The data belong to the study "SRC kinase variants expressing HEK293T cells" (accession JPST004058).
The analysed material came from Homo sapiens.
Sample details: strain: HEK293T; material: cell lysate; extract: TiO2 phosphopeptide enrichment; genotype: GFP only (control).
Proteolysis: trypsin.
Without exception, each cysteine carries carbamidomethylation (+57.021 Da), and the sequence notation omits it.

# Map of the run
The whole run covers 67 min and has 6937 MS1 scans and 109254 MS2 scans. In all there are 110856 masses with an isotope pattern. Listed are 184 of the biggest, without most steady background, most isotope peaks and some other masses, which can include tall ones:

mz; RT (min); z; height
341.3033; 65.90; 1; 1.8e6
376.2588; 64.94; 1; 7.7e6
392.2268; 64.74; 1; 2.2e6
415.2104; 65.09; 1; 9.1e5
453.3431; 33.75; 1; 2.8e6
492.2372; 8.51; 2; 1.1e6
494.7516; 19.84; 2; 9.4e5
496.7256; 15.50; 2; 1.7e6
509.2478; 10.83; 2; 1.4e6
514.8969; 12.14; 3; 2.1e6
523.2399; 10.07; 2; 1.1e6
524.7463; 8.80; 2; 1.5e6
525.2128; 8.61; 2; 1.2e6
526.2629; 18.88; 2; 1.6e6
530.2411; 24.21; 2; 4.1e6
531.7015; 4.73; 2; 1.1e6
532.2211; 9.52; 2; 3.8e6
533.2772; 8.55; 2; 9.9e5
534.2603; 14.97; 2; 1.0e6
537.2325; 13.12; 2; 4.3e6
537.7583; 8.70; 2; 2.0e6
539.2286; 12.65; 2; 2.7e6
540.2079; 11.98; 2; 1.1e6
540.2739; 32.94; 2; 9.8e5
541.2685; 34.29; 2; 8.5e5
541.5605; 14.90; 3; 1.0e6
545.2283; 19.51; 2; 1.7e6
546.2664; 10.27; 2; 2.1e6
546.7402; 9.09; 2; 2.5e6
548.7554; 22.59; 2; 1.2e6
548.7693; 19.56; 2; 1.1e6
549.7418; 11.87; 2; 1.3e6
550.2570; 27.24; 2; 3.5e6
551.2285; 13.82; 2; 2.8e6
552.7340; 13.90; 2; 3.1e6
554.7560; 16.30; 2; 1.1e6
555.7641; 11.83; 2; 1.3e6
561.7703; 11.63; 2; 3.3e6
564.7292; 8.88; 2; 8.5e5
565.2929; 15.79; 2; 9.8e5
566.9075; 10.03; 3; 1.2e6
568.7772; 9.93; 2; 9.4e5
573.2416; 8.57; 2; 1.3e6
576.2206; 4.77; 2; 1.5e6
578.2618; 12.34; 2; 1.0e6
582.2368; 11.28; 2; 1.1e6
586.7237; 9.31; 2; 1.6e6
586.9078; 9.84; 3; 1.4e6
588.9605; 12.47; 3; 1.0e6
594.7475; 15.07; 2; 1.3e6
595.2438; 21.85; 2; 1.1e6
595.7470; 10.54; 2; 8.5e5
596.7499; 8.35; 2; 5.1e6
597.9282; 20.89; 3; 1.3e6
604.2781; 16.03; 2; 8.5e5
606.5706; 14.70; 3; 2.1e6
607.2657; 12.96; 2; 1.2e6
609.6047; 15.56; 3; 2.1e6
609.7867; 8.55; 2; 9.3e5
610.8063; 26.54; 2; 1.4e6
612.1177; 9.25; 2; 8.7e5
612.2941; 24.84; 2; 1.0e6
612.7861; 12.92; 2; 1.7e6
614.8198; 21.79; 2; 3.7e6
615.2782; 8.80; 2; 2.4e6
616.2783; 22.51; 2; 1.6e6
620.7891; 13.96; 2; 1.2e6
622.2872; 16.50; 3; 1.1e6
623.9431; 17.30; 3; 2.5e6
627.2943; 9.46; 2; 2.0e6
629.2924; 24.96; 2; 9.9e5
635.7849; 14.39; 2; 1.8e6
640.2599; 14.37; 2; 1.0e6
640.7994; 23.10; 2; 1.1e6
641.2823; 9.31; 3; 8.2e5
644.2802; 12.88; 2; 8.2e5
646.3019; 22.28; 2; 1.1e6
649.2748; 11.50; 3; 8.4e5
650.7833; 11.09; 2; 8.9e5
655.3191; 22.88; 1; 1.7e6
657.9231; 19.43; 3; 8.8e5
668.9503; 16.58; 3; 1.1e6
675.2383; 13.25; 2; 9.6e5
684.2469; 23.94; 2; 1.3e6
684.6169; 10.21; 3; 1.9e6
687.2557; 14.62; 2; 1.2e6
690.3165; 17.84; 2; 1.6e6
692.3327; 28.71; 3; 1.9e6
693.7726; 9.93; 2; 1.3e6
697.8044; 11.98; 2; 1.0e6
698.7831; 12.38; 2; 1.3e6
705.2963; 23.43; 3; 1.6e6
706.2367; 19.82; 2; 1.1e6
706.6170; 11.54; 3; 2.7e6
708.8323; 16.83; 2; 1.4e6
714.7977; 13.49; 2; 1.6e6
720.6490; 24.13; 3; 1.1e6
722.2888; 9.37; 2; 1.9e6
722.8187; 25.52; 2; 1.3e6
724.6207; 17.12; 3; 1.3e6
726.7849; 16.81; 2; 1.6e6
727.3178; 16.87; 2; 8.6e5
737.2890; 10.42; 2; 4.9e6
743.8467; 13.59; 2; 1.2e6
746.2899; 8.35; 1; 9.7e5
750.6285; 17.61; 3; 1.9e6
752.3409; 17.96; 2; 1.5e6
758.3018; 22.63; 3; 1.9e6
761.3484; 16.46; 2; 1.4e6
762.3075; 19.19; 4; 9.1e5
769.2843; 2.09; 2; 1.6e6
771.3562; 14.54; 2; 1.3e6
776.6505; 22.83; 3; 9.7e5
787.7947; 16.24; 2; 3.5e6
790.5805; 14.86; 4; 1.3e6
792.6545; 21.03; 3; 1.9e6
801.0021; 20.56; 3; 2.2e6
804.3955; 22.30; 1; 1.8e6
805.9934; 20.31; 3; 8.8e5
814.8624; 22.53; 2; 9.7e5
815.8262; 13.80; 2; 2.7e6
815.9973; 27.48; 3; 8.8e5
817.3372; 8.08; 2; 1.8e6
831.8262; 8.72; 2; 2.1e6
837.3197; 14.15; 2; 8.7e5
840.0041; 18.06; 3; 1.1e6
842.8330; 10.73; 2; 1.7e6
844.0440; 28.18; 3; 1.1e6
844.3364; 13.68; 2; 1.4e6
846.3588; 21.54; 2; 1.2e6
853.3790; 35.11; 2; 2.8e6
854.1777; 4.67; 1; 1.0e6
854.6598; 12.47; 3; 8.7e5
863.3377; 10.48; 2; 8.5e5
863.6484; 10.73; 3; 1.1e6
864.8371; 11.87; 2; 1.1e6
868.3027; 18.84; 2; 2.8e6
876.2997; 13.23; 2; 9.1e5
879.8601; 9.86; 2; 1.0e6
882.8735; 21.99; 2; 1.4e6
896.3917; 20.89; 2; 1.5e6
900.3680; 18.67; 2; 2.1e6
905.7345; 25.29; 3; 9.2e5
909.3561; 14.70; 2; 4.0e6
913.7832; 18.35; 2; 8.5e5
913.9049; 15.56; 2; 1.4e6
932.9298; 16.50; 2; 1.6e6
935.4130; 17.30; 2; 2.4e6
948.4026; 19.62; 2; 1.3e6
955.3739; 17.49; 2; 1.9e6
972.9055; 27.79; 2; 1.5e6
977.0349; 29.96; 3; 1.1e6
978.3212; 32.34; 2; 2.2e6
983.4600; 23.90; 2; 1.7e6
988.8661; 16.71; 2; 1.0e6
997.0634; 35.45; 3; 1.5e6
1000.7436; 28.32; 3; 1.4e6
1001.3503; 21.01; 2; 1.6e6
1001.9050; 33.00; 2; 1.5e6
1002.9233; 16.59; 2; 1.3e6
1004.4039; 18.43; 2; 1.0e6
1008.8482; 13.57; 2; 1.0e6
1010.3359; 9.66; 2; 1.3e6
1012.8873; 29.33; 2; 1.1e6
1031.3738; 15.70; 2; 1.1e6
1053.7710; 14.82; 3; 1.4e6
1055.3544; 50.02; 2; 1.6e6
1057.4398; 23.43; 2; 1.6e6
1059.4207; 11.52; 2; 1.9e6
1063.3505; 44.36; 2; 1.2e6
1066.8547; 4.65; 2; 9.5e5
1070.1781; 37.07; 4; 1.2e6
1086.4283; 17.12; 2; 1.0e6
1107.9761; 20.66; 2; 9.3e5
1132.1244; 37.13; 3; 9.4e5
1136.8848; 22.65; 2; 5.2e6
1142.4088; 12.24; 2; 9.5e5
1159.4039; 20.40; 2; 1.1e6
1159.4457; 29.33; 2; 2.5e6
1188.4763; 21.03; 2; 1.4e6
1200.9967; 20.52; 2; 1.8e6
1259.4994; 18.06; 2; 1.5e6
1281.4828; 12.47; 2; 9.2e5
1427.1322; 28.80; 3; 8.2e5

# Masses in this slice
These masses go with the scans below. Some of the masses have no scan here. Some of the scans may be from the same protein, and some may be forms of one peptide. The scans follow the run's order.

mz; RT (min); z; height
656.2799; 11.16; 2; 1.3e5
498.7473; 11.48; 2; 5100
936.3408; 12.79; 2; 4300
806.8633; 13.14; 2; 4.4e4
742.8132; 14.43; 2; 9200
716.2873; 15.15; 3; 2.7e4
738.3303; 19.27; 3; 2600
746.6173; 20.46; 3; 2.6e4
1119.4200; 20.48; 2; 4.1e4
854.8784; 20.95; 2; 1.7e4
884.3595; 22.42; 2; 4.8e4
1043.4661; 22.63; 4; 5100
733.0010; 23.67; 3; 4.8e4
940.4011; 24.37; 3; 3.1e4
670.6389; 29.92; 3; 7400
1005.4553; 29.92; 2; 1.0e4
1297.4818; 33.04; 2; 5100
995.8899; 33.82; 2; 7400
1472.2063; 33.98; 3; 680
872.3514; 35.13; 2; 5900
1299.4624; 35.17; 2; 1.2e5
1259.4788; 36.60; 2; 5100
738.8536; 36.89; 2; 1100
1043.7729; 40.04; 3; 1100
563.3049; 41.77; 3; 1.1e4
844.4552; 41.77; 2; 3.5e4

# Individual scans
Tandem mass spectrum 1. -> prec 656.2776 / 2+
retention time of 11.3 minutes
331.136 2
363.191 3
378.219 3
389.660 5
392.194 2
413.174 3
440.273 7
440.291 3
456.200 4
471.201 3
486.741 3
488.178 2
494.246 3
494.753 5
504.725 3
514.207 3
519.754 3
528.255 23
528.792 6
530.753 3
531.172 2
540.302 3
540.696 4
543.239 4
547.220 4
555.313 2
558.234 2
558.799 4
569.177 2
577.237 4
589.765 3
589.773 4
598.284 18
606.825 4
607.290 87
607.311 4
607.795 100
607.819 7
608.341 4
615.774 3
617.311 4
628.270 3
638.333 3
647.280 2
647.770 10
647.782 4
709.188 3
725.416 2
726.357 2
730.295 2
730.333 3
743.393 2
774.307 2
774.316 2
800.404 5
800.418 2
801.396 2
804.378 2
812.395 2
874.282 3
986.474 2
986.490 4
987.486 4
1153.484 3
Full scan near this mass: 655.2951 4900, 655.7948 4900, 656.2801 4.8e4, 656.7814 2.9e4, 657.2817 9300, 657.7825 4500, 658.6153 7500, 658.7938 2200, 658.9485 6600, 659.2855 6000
Proposed sequence: SAS(ph)WGSTDHRK, high
Identified fragments: y6-H2O^2+ at 363.191, y7-NH3^2+ at 392.194, y3 at 440.273, b5-H3PO4 at 471.201, y9-H3PO4^2+ at 528.255, b6-H3PO4 at 558.234, b5 at 569.177, y9^2+ at 577.237, precursor-H3PO4^2+ at 607.290, precursor-H3PO4^2+ 13C at 607.795, y5-H2O at 638.333, precursor-H2O^2+ at 647.280, precursor-NH3^2+ at 647.770, y6-NH3 at 726.357, y6 at 743.393, b8-H3PO4 at 774.307, y7 at 800.404, y8 at 986.474, y9 at 1153.484

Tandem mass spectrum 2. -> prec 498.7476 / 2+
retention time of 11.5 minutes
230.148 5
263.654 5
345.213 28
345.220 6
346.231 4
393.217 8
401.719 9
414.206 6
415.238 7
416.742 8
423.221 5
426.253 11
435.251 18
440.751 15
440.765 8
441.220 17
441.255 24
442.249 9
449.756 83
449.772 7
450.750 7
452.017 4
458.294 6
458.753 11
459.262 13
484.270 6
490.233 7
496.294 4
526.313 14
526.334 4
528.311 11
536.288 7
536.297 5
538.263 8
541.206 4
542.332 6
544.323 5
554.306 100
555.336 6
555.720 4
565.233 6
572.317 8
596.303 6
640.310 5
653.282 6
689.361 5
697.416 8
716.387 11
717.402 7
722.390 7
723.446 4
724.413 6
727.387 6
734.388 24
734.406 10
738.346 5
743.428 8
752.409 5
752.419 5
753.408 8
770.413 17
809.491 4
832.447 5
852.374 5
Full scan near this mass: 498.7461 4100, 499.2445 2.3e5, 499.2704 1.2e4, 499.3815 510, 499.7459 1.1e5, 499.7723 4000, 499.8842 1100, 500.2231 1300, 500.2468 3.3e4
Proposed sequence: RNS(ph)TIPTK, low; RNST(ph)IPTK, low; RNSTIPT(ph)K, very low
Identified fragments for the first candidate: y2-H2O at 230.148, y3 at 345.213, b4-H3PO4 at 441.220, precursor-H3PO4^2+ at 449.756, y4 at 458.294, precursor-NH3^2+ at 490.233, b5-H3PO4 at 554.306, b7-H3PO4 at 752.409

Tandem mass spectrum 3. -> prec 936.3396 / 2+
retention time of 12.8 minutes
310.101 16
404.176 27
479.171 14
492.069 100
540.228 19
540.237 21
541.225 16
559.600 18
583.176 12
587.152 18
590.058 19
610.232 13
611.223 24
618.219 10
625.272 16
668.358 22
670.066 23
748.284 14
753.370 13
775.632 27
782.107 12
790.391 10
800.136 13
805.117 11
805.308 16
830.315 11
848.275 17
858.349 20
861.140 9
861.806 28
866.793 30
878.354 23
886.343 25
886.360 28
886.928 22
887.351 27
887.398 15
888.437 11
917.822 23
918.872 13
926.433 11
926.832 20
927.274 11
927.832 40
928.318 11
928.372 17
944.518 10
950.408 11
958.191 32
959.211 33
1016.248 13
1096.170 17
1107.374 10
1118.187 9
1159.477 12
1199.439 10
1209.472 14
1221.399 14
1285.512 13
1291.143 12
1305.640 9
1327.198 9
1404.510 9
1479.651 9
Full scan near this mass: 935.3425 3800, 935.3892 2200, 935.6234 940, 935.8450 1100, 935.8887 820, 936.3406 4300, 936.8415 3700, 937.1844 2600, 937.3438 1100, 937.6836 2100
Proposed sequence: S(ph)M(ox)GSQEDDSGNKPSSYS, low; SM(ox)GS(ph)QEDDSGNKPSSYS, very low
Identified fragments for the first candidate: y5 at 540.228, b5 at 587.152, b6-H3PO4 at 618.219, b8-H3PO4 at 848.275, precursor-H3PO4^2+ at 887.351, y9 at 926.433, precursor-NH3^2+ at 927.832, b9-NH3 at 1016.248, y12 at 1285.512

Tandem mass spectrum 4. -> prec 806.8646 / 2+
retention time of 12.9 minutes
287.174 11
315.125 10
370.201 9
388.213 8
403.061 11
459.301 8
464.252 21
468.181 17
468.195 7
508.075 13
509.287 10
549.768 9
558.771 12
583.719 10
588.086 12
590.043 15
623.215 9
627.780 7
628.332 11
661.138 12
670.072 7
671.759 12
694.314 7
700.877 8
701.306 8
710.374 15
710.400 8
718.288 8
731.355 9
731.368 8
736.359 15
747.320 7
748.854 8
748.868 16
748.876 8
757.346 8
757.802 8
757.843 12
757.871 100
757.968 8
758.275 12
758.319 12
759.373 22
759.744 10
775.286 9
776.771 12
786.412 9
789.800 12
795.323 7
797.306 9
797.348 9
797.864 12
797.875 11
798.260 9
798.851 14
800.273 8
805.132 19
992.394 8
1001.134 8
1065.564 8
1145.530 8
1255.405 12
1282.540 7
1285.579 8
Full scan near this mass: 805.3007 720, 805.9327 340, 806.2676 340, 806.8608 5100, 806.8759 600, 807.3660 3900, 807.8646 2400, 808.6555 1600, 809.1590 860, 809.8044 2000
Proposed sequence: KGTT(ph)PPRS(ph)PEASPK, medium; KGT(ph)TPPRS(ph)PEASPK, very low
Identified fragments for the first candidate: b3 at 287.174, b4-H3PO4 at 370.201, b4 at 468.181, y6 at 628.332, internal-PRS(ph)PEA at 718.288, precursor-H3PO4^2+ at 757.871, y7 at 795.323, precursor-H2O^2+ at 797.864, y10 at 1145.530, b11 at 1282.540

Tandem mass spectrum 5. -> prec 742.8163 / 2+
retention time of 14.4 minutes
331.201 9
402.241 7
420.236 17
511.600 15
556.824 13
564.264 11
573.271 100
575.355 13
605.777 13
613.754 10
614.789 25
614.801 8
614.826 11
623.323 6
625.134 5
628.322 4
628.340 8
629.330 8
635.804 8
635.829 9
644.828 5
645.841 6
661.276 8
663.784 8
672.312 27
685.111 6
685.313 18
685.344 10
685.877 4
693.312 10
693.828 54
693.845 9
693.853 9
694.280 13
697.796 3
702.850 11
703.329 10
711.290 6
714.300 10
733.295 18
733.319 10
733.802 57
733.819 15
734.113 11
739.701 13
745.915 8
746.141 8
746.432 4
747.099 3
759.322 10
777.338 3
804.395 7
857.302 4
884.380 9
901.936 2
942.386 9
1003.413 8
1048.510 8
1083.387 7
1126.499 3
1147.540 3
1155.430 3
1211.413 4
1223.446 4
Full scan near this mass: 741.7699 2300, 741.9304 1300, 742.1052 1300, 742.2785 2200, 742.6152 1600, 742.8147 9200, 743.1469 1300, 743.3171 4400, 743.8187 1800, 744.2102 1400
Proposed sequence: GTT(ph)PPRS(ph)PEASPK, high
Identified fragments: y3 at 331.201, y4 at 402.241, y10-H2O^2+ at 564.264, y10^2+ at 573.271, y11-H3PO4^2+ at 614.789, y6 at 628.322, y11^2+ at 663.784, precursor-H3PO4^2+ at 693.828, y12^2+ at 714.300, precursor-H2O^2+ at 733.802, b7-H3PO4 at 759.322, b7 at 857.302, b9 at 1083.387, b11-H2O at 1223.446

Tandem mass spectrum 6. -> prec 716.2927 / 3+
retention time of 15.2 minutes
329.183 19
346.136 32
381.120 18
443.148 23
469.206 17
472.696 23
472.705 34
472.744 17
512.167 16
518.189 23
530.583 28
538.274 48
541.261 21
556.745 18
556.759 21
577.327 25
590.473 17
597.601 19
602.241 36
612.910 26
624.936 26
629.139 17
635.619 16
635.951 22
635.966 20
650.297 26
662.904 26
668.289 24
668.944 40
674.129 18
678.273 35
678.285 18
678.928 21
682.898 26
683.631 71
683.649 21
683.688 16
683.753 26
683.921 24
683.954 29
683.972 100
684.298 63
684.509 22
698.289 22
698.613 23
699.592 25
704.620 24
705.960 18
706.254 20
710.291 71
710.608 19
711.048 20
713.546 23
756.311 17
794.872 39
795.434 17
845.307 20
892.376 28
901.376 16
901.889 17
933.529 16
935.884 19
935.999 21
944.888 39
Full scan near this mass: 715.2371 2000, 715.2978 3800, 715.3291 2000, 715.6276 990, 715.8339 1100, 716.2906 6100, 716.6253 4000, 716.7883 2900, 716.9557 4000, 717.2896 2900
Proposed sequence: GSNSDS(ph)PPGRPAPAAS(ph)PEHR, fairly high
Identified fragments: b4 at 346.136, b5-H2O at 443.148, b10-H3PO4^2+ at 469.206, y8^2+ at 472.705, b10^2+ at 518.189, y4 at 538.274, y10^2+ at 556.745, b12^2+ at 602.241, precursor-H3PO4^3+ at 683.631, precursor-H2O^3+ at 710.291, precursor-NH3^3+ at 710.608, b16-H3PO4^2+ at 756.311, y15-H3PO4^2+ at 794.872, b17-NH3^2+ at 845.307, y16-H2O^2+ at 892.376, y16^2+ at 901.376, y17-H2O^2+ at 935.884, y17^2+ at 944.888

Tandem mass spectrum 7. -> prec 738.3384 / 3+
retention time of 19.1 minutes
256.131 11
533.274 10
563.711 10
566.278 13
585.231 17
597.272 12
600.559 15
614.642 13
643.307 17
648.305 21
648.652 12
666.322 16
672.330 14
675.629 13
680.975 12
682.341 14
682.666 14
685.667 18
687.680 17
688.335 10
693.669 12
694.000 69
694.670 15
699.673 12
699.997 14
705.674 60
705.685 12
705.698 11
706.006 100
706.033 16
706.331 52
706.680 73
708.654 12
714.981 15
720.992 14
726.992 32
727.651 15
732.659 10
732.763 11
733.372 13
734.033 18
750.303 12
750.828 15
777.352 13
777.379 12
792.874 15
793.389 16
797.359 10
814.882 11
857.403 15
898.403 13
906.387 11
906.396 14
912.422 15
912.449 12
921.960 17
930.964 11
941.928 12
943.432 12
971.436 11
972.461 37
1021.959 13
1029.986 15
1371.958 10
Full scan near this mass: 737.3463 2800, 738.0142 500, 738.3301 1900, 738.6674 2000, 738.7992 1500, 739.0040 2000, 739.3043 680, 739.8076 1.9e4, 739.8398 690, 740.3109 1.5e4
Proposed sequence: ATTGAEETLM(ox)HDQVKPSSS(ph)K, very low; ATTGAEETLM(ox)HDQVKPSS(ph)SK, very low; ATTGAEETLM(ox)HDQVKPS(ph)SSK, very low
Identified fragments for the first candidate: b3-H2O at 256.131, y5 at 585.231, precursor-H3PO4^3+ at 705.674, precursor-H3PO4^3+ 13C at 706.006, precursor-NH3^3+ at 732.659, b14^2+ at 750.828, y13^2+ at 777.352, y14-H3PO4^2+ at 792.874, b15^2+ at 814.882, y15-H3PO4^2+ at 857.403, b17-NH3^2+ at 898.403, y15^2+ at 906.396, y16^2+ at 941.928

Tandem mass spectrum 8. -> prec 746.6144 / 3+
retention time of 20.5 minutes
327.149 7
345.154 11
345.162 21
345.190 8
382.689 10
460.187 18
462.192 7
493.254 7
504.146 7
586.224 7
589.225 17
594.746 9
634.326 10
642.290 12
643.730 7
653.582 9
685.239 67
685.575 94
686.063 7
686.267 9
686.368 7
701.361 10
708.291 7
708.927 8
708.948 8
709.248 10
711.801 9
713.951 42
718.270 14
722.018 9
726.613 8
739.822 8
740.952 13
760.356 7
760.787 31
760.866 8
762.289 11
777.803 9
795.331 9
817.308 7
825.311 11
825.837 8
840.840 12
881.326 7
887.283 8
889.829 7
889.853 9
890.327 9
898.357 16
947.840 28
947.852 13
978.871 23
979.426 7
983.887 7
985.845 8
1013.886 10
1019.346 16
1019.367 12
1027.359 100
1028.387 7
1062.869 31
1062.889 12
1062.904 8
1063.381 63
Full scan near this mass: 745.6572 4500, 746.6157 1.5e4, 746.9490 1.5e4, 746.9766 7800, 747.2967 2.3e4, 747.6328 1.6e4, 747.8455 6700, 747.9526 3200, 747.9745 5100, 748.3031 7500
Proposed sequence: IACDEEFSDS(ph)EDEGEGGRR, high
Identified fragments: b3-H2O at 327.149, b3 at 345.162, b4 at 460.187, y10^2+ at 586.224, b5 at 589.225, y11-H3PO4^2+ at 594.746, y11^2+ at 643.730, y17^3+ at 685.239, y17^3+ 13C at 685.575, y13-H3PO4^2+ at 711.801, precursor-H3PO4^3+ at 713.951, b6 at 718.270, precursor-NH3^3+ at 740.952, y7 at 760.356, y13^2+ at 760.787, y14^2+ at 825.311, y15-H3PO4^2+ at 840.840, y15-NH3^2+ at 881.326, y15^2+ at 889.829, y15^2+ 13C at 890.327, y16-H3PO4^2+ at 898.357, y18-H3PO4^2+ at 1013.886, y17^2+ at 1027.359, y18^2+ at 1062.869

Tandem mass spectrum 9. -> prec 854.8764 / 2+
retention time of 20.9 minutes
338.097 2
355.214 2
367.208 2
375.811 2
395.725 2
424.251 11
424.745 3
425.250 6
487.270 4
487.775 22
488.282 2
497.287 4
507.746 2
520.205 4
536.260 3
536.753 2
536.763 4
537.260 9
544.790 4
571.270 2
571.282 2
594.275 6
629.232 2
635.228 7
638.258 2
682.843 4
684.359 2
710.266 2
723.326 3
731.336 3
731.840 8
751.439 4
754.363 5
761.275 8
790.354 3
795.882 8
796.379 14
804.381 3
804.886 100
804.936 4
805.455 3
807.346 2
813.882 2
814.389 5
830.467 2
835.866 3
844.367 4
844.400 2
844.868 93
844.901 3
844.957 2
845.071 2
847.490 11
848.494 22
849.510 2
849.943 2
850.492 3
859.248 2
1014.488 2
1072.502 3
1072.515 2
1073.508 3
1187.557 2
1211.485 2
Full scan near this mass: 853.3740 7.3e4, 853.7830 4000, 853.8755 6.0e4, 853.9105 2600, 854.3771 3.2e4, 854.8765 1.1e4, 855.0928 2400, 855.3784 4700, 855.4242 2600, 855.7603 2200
Proposed sequence: unknown

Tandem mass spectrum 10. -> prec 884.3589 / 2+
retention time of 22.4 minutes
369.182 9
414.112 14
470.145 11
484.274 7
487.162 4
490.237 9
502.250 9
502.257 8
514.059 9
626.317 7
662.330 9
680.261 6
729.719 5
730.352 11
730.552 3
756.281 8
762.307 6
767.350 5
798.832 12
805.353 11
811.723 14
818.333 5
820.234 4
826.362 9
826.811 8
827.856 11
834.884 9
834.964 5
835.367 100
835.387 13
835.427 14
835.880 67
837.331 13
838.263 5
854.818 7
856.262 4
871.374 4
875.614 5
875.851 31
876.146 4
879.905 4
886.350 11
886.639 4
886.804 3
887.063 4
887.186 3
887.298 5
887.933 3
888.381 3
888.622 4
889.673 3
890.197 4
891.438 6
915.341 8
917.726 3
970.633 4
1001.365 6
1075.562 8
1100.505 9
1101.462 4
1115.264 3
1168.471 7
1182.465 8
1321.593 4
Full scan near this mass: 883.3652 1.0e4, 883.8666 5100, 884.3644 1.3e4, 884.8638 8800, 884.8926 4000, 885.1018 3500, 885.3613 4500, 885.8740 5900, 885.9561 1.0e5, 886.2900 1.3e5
Proposed sequence: RFGEYNSNMS(ph)PEEK, low; RFGEYNS(ph)NMSPEEK, very low
Identified fragments for the first candidate: b4 at 490.237, y4 at 502.250, b13-H3PO4^2+ at 762.307, b6 at 767.350, precursor-H3PO4^2+ at 835.367, precursor-NH3^2+ at 875.851, y8 at 1001.365, b10-H3PO4 at 1168.471

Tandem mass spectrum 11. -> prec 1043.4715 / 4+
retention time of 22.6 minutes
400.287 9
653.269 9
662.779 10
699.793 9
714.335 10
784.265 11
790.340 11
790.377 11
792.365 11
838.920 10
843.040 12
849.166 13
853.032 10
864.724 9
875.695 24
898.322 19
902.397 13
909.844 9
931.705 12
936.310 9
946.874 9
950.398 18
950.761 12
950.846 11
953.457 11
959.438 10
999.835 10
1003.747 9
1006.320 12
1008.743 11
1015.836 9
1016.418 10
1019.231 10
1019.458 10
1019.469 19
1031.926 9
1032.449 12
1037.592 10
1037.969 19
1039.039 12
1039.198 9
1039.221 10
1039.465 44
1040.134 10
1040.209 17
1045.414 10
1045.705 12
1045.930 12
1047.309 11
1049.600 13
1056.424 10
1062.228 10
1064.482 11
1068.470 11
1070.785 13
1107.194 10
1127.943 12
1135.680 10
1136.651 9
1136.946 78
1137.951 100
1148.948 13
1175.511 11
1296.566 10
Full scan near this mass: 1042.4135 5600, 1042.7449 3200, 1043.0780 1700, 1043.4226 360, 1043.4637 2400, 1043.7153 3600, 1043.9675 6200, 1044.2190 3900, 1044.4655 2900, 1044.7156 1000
Proposed sequence: none found

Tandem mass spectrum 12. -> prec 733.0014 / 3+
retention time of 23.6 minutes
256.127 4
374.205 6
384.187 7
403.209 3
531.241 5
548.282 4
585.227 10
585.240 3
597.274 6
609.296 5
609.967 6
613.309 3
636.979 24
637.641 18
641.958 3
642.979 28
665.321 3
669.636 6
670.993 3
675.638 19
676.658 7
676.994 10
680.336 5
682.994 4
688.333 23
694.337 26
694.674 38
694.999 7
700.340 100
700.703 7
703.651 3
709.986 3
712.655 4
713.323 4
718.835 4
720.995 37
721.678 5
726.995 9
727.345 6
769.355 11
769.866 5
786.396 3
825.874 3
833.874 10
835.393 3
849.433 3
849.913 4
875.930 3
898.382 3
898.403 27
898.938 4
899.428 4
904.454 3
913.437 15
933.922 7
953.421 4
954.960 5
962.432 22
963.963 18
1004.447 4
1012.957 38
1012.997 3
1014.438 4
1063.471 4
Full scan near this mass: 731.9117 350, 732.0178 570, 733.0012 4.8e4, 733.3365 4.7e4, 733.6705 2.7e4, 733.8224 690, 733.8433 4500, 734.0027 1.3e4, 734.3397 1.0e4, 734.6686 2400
Proposed sequence: ATTGAEETLMHDQVKPSSS(ph)K, very low; ATTGAEETLMHDQVKPSS(ph)SK, very low; ATTGAEETLMHDQVKPS(ph)SSK, very low
Identified fragments for the first candidate: b3-H2O at 256.127, b5-H2O at 384.187, b6 at 531.241, y5 at 585.227, y11-H3PO4^2+ at 613.309, y17^3+ at 641.958, y18^3+ at 675.638, precursor-H3PO4^3+ at 700.340, y6 at 713.323, y12^2+ at 718.835, precursor-H2O^3+ at 726.995, y13^2+ at 769.355, y14^2+ at 833.874, y15^2+ at 898.403, b17^2+ at 898.938, y17-H3PO4^2+ at 913.437, y16^2+ at 933.922, y17-H2O^2+ at 953.421, y17^2+ at 962.432, y18-H3PO4^2+ at 963.963, y18-NH3^2+ at 1004.447, y18^2+ at 1012.957, y19^2+ at 1063.471

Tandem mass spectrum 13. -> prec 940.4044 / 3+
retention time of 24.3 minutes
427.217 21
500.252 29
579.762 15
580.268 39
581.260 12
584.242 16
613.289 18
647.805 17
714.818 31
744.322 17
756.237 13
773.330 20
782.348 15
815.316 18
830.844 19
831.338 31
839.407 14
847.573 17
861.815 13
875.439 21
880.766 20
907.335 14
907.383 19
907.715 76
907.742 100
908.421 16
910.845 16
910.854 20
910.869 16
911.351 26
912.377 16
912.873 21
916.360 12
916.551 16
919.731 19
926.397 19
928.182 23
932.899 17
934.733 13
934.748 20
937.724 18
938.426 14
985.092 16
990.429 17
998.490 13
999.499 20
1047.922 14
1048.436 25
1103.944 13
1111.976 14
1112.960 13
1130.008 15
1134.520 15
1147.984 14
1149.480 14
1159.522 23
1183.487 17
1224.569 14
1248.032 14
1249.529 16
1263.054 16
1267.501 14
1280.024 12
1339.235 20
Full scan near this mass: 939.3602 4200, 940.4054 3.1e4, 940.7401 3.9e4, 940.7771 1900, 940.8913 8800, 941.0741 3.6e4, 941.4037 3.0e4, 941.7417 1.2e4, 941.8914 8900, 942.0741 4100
Proposed sequence: VPEEAAQDRPMS(ph)PGDCPPETTETPK, fairly high
Identified fragments: y9^2+ at 500.252, y10^2+ at 580.268, y13^2+ at 714.818, b14^2+ at 773.330, b15^2+ at 830.844, y24^3+ at 907.383, precursor-H3PO4^3+ at 907.742, b16^2+ at 910.854, b16^2+ 13C at 911.351, y16^2+ at 912.377, y16^2+ 13C at 912.873, precursor-NH3^3+ at 934.733, y17^2+ at 990.429, y9 at 999.499, y18^2+ at 1047.922, y19^2+ at 1111.976, y10 at 1159.522, b11 at 1224.569, y23-H3PO4^2+ at 1263.054, b23-NH3^2+ at 1280.024

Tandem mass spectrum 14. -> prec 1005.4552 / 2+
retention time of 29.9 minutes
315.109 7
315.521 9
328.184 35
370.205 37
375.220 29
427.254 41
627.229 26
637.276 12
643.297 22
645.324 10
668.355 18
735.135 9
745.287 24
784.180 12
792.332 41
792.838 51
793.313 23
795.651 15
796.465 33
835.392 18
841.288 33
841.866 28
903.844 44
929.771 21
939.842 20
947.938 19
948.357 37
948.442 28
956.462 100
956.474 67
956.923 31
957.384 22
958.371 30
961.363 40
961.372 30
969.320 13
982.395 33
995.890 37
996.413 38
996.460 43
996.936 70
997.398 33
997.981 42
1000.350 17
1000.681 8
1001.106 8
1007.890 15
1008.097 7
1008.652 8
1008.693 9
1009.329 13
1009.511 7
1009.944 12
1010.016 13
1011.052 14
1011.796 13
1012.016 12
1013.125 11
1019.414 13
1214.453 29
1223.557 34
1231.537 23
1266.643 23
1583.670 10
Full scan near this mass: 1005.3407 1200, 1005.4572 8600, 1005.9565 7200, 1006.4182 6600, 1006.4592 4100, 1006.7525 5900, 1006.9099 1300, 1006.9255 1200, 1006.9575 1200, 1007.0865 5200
Proposed sequence: DLVVPGSKPSGNDS(ph)CELR, fairly high
Identified fragments: b3 at 328.184, b4 at 427.254, b7 at 668.355, y14^2+ at 792.332, y14^2+ 13C at 792.838, b8 at 796.465, y6-H2O at 841.288, y15^2+ at 841.866, y17^2+ at 947.938, y17^2+ 13C at 948.442, precursor-H3PO4^2+ at 956.462, precursor-H2O^2+ at 996.460, precursor-NH3^2+ at 996.936, y9-H3PO4 at 1019.414, y10 at 1214.453, b13 at 1266.643, y14 at 1583.670

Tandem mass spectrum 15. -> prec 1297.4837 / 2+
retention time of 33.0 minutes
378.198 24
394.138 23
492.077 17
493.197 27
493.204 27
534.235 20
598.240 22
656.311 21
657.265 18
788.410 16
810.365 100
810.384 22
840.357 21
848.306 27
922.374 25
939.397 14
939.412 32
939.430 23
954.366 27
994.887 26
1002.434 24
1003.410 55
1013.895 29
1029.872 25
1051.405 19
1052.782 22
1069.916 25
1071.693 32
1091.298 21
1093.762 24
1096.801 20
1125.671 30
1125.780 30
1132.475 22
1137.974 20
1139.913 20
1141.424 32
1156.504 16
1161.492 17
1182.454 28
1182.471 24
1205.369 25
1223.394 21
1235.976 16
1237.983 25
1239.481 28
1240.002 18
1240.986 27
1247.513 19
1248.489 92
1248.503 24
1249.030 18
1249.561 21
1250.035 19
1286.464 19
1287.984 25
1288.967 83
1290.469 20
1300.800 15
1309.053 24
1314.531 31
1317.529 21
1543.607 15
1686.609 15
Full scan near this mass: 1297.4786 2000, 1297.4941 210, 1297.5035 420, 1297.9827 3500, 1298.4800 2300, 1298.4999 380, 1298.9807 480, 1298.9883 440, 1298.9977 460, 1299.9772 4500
Proposed sequence: DYDVYS(ph)DNDICSQESEDNFAK, medium; DYDVYSDNDICS(ph)QESEDNFAK, very low
Identified fragments for the first candidate: b4 at 493.197, y7 at 810.365, y8-NH3 at 922.374, y8 at 939.412, b8-H3PO4 at 954.366, y17^2+ at 1051.405, b10-H3PO4 at 1182.454, precursor-H3PO4^2+ at 1248.489, precursor-NH3^2+ at 1288.967, y11 at 1314.531, b14-H3PO4 at 1686.609

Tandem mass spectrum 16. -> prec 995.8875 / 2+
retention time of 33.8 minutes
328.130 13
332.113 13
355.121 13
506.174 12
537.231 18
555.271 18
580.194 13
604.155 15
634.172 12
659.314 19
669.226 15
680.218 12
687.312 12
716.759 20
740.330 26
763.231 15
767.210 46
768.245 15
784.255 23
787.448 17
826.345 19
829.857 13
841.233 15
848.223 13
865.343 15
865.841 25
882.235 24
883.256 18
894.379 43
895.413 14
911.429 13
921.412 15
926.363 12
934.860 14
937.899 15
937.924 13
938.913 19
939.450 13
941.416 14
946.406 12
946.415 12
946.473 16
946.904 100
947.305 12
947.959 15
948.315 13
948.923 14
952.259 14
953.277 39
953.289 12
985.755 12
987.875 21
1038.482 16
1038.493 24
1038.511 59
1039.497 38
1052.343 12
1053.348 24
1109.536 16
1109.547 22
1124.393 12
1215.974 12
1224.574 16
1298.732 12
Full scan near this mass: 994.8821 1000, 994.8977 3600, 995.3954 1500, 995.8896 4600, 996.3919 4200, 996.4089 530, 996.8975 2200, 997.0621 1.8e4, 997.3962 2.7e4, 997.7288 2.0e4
Proposed sequence: HPCSLGSSLVADYSDS(ph)ES, low; HPCSLGSSLVADYS(ph)DSES, very low; HPCSLGSSLVADYSDSES(ph), very low
Identified fragments for the first candidate: y5-H3PO4 at 506.174, b11^2+ at 555.271, y5 at 604.155, y6-H3PO4 at 669.226, y6 at 767.210, y7-H3PO4 at 784.255, b8 at 826.345, b16-H3PO4^2+ at 829.857, y7 at 882.235, b17-H3PO4^2+ at 894.379, b9-H2O at 921.412, b9 at 939.450, precursor-H3PO4^2+ at 946.904, y8 at 953.277, b10 at 1038.511, y9 at 1052.343, b11 at 1109.536, b12 at 1224.574

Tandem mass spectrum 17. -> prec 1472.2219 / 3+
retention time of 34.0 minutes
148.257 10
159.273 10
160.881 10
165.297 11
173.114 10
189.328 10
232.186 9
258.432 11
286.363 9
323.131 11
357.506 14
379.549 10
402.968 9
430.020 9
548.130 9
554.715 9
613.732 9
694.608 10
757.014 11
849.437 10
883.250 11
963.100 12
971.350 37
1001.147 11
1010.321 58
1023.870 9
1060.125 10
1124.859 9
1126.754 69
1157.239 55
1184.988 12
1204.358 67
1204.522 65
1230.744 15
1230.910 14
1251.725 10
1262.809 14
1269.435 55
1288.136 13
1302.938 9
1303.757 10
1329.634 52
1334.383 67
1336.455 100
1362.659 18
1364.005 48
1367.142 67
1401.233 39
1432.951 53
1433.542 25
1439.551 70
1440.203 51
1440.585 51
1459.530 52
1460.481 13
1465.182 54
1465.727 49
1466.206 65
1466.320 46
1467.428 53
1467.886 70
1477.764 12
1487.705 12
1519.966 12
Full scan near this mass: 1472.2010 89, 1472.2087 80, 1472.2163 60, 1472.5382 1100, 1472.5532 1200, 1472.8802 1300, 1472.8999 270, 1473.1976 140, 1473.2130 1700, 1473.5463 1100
Proposed sequence: not identified

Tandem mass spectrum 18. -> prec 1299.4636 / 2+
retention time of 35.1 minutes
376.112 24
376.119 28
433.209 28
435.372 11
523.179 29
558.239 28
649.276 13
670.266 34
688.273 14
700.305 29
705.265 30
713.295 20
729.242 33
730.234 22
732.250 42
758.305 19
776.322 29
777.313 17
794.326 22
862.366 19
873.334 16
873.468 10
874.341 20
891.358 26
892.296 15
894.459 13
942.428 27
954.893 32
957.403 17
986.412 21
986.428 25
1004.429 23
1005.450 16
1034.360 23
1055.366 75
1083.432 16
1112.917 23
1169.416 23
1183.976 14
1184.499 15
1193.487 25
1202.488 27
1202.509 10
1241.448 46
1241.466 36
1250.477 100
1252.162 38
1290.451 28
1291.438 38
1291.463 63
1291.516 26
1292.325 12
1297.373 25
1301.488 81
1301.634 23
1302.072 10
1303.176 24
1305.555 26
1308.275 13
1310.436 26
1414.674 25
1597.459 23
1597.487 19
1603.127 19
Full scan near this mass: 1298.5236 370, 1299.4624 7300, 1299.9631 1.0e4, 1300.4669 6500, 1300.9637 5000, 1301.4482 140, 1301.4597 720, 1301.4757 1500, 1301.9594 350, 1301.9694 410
Proposed sequence: EMDESLANLS(ph)EDEYYS(ph)EEER, fairly high
Identified fragments: b3 at 376.119, y3 at 433.209, b6 at 705.265, y5 at 729.242, b7-H2O at 758.305, b7 at 776.322, y6-H3PO4 at 794.326, b8-NH3 at 873.334, y6 at 892.296, y15-H3PO4^2+ at 954.893, y7-H3PO4 at 957.403, b9-NH3 at 986.412, y7 at 1055.366, y18^2+ at 1169.416, precursor-H3PO4^2+ at 1250.477, precursor-H2O^2+ at 1290.451

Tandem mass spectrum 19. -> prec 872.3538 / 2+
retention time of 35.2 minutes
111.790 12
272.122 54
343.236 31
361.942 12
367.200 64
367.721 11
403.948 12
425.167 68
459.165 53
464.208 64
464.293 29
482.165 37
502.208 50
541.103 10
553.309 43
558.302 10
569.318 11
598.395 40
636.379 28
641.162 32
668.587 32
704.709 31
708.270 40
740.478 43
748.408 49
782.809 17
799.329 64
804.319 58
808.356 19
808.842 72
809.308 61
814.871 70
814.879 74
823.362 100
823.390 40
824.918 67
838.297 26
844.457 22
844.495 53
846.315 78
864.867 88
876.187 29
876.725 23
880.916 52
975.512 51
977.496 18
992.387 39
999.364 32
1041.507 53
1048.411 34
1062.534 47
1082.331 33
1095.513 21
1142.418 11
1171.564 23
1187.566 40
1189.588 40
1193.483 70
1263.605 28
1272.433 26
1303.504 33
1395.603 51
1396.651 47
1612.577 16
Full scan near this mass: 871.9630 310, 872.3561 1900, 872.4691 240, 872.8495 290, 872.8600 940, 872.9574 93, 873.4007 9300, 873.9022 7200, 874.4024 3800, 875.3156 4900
Proposed sequence: GACS(ph)TPDMPQFEPVK, low; GACST(ph)PDMPQFEPVK, very low
Identified fragments for the first candidate: y3 at 343.236, b5-H3PO4 at 459.165, y13-H2O^2+ at 799.329, precursor-H3PO4^2+ at 823.362, y7 at 844.457, y8 at 975.512, y10 at 1187.566, b11 at 1272.433, b12-H3PO4 at 1303.504

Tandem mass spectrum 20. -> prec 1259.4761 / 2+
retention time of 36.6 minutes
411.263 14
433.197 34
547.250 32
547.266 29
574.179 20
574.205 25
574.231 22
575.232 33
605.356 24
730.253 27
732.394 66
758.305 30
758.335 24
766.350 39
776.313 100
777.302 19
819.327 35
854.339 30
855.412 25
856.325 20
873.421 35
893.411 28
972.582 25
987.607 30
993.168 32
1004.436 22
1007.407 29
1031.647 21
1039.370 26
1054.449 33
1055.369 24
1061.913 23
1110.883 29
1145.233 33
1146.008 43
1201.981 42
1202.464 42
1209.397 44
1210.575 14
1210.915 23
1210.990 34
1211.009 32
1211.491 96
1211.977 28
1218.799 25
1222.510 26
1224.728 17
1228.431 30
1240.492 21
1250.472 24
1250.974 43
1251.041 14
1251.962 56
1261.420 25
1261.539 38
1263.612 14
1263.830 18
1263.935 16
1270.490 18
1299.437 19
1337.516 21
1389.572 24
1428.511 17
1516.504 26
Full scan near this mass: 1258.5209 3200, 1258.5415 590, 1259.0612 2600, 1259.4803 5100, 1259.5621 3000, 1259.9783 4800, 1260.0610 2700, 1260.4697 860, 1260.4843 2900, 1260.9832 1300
Proposed sequence: EMDESLANLSEDEYYS(ph)EEER, medium; EMDESLANLSEDEY(ph)YSEEER, very low
Identified fragments for the first candidate: y3 at 433.197, b5-H2O at 574.179, b7-H2O at 758.305, b7 at 776.313, y16^2+ at 1007.407, y7 at 1055.369, precursor-H2O^2+ at 1250.472, precursor-NH3^2+ at 1250.974, y9 at 1299.437, y10 at 1428.511

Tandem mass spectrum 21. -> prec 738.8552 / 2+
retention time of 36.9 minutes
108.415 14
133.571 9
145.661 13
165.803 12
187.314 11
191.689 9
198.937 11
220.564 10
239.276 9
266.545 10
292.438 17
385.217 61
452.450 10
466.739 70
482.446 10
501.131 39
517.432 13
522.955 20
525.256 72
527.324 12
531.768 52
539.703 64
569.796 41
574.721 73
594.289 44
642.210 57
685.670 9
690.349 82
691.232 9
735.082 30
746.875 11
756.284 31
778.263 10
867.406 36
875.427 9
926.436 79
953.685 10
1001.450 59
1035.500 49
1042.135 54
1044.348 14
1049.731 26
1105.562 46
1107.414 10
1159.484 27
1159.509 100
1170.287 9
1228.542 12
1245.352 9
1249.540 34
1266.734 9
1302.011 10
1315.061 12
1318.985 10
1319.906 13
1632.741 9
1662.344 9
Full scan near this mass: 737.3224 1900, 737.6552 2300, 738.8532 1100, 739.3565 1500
Proposed sequence: KVS(ph)GVGGTTYEISV, low; KVSGVGGT(ph)TYEISV, very low; KVSGVGGTTY(ph)EISV, very low; KVSGVGGTT(ph)YEISV, very low
Identified fragments for the first candidate: b9-H3PO4^2+ at 385.217, b10-H3PO4^2+ at 466.739, b9 at 867.406, y9 at 926.436, b11 at 1159.509, y12 at 1249.540

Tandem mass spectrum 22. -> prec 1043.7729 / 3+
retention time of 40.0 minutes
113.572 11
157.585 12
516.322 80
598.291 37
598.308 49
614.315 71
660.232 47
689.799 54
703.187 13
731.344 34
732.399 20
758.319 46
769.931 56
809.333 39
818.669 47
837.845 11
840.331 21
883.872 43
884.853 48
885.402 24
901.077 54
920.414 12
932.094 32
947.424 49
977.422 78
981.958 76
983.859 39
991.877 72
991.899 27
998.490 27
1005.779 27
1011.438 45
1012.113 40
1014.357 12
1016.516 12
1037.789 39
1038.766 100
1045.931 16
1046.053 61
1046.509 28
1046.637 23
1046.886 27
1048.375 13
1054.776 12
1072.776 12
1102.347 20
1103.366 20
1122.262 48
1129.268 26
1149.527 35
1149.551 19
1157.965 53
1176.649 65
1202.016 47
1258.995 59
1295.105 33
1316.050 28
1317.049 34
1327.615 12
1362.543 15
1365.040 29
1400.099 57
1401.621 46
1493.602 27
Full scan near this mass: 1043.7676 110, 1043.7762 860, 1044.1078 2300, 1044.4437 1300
Proposed sequence: DSQGLLDSSLMAS(ph)GTASRS(ph)EDEESLAGQK, very low; DSQGLLDSSLMASGTAS(ph)RS(ph)EDEESLAGQK, very low; DSQGLLDSSLMAS(ph)GTAS(ph)RSEDEESLAGQK, very low; DSQGLLDSSLMAS(ph)GT(ph)ASRSEDEESLAGQK, very low
Identified fragments for the first candidate: y5 at 516.322, b6 at 614.315, y7 at 732.399, y13^2+ at 758.319, b9-H2O at 885.402, b18-H2O^2+ at 920.414, y18^2+ at 991.899, b10-H2O at 998.490, b10 at 1016.516, precursor-H2O^3+ at 1037.789, y26^2+ at 1400.099

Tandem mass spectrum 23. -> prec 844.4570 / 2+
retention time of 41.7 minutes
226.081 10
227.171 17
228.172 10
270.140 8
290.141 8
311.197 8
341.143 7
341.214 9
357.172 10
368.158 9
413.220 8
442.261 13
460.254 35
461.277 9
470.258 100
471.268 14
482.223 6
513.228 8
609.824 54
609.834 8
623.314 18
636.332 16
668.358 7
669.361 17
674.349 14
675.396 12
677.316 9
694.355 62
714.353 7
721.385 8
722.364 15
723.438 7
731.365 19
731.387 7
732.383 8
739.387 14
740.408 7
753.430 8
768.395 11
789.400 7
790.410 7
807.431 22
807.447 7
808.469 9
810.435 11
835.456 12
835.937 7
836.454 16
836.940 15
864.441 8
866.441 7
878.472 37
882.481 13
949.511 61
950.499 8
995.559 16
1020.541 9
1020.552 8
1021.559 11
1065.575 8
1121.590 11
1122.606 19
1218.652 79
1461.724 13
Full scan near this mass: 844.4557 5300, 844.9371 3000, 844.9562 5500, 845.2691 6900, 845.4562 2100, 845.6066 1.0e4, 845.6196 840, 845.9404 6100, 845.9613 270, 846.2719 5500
Proposed sequence: IINEPTAAAIAYGLDR, high
Identified fragments: b2 at 227.171, y2 at 290.141, internal-NEP at 341.143, b3 at 341.214, internal-INE at 357.172, a4 at 442.261, y4 at 460.254, b4 at 470.258, y12^2+ at 609.824, y5 at 623.314, b6 at 668.358, y13^2+ at 674.349, y6-NH3 at 677.316, y6 at 694.355, b7-H2O at 721.385, b7-NH3 at 722.364, y14^2+ at 731.365, b7 at 739.387, y7-NH3 at 790.410, y7 at 807.431, b8 at 810.435, precursor-H2O^2+ at 835.456, precursor-NH3^2+ at 835.937, b9-NH3 at 864.441, y8 at 878.472, y9 at 949.511, y10 at 1020.552, b11 at 1065.575, y11 at 1121.590, y12 at 1218.652, y14 at 1461.724

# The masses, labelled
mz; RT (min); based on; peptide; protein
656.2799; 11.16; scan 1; SAS(ph)WGSTDHRK; FAM117A
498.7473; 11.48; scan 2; RNS(ph)TIPTK (site uncertain); HSPA1A (or a close relative)
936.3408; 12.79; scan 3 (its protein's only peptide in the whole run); S(ph)M(ox)GSQEDDSGNKPSSYS (site uncertain); COPS3 (rests on one peptide)
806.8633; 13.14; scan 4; KGTT(ph)PPRS(ph)PEASPK (site uncertain); JPH1
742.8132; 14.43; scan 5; GTT(ph)PPRS(ph)PEASPK; JPH1
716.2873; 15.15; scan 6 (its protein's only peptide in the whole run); GSNSDS(ph)PPGRPAPAAS(ph)PEHR; ANKRD63 (rests on one peptide)
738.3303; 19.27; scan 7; ATTGAEETLM(ox)HDQVKPSSS(ph)K (site uncertain); BIRC6
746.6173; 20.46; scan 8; IACDEEFSDS(ph)EDEGEGGRR; HDAC2
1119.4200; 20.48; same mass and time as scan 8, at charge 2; IACDEEFSDS(ph)EDEGEGGRR; HDAC2
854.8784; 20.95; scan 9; unassigned; -
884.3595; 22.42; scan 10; RFGEYNSNMS(ph)PEEK (site uncertain); NOP14
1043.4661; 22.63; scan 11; unassigned; -
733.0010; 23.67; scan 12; ATTGAEETLMHDQVKPSSS(ph)K (site uncertain); BIRC6
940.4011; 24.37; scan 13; VPEEAAQDRPMS(ph)PGDCPPETTETPK; YJU2B
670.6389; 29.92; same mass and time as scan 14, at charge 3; DLVVPGSKPSGNDS(ph)CELR; TTK
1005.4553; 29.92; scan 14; DLVVPGSKPSGNDS(ph)CELR; TTK
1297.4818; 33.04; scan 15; DYDVYS(ph)DNDICSQESEDNFAK (site uncertain); ZC3H8
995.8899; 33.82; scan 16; HPCSLGSSLVADYSDS(ph)ES (site uncertain); YJU2B
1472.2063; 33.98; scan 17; unassigned; -
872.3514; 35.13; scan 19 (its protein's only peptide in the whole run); GACS(ph)TPDMPQFEPVK (only a guess); EPB41L1, if the peptide is right (rests on one peptide)
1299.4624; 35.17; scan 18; EMDESLANLS(ph)EDEYYS(ph)EEER; KDM1A
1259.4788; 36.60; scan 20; EMDESLANLSEDEYYS(ph)EEER (site uncertain); KDM1A
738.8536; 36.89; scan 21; KVS(ph)GVGGTTYEISV (site uncertain); ZDHHC5 (or a close relative)
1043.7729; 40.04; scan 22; DSQGLLDSSLMAS(ph)GTASRS(ph)EDEESLAGQK (only a guess); MCRS1, if the peptide is right
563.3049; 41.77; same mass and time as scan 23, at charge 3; IINEPTAAAIAYGLDR; HSPA1A (or a close relative)
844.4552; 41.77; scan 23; IINEPTAAAIAYGLDR; HSPA1A (or a close relative)

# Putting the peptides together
- Scans 2 and 23: 2 peptides of Heat shock 70 kDa protein 1A (HSPA1A, P0DMV8). These scans cover residues 172-187 and 416-423 of its 641 residues. Each could also come from a close relative.
- Scans 4 and 5: 2 peptides of Junctophilin-1 (JPH1, Q9HDC5). These scans cover residues 458-471 of its 661 residues.
- Scans 13 and 16: 2 peptides of Probable splicing factor YJU2B (YJU2B, P13994). These scans cover residues 321-345 and 378-395 of its 396 residues.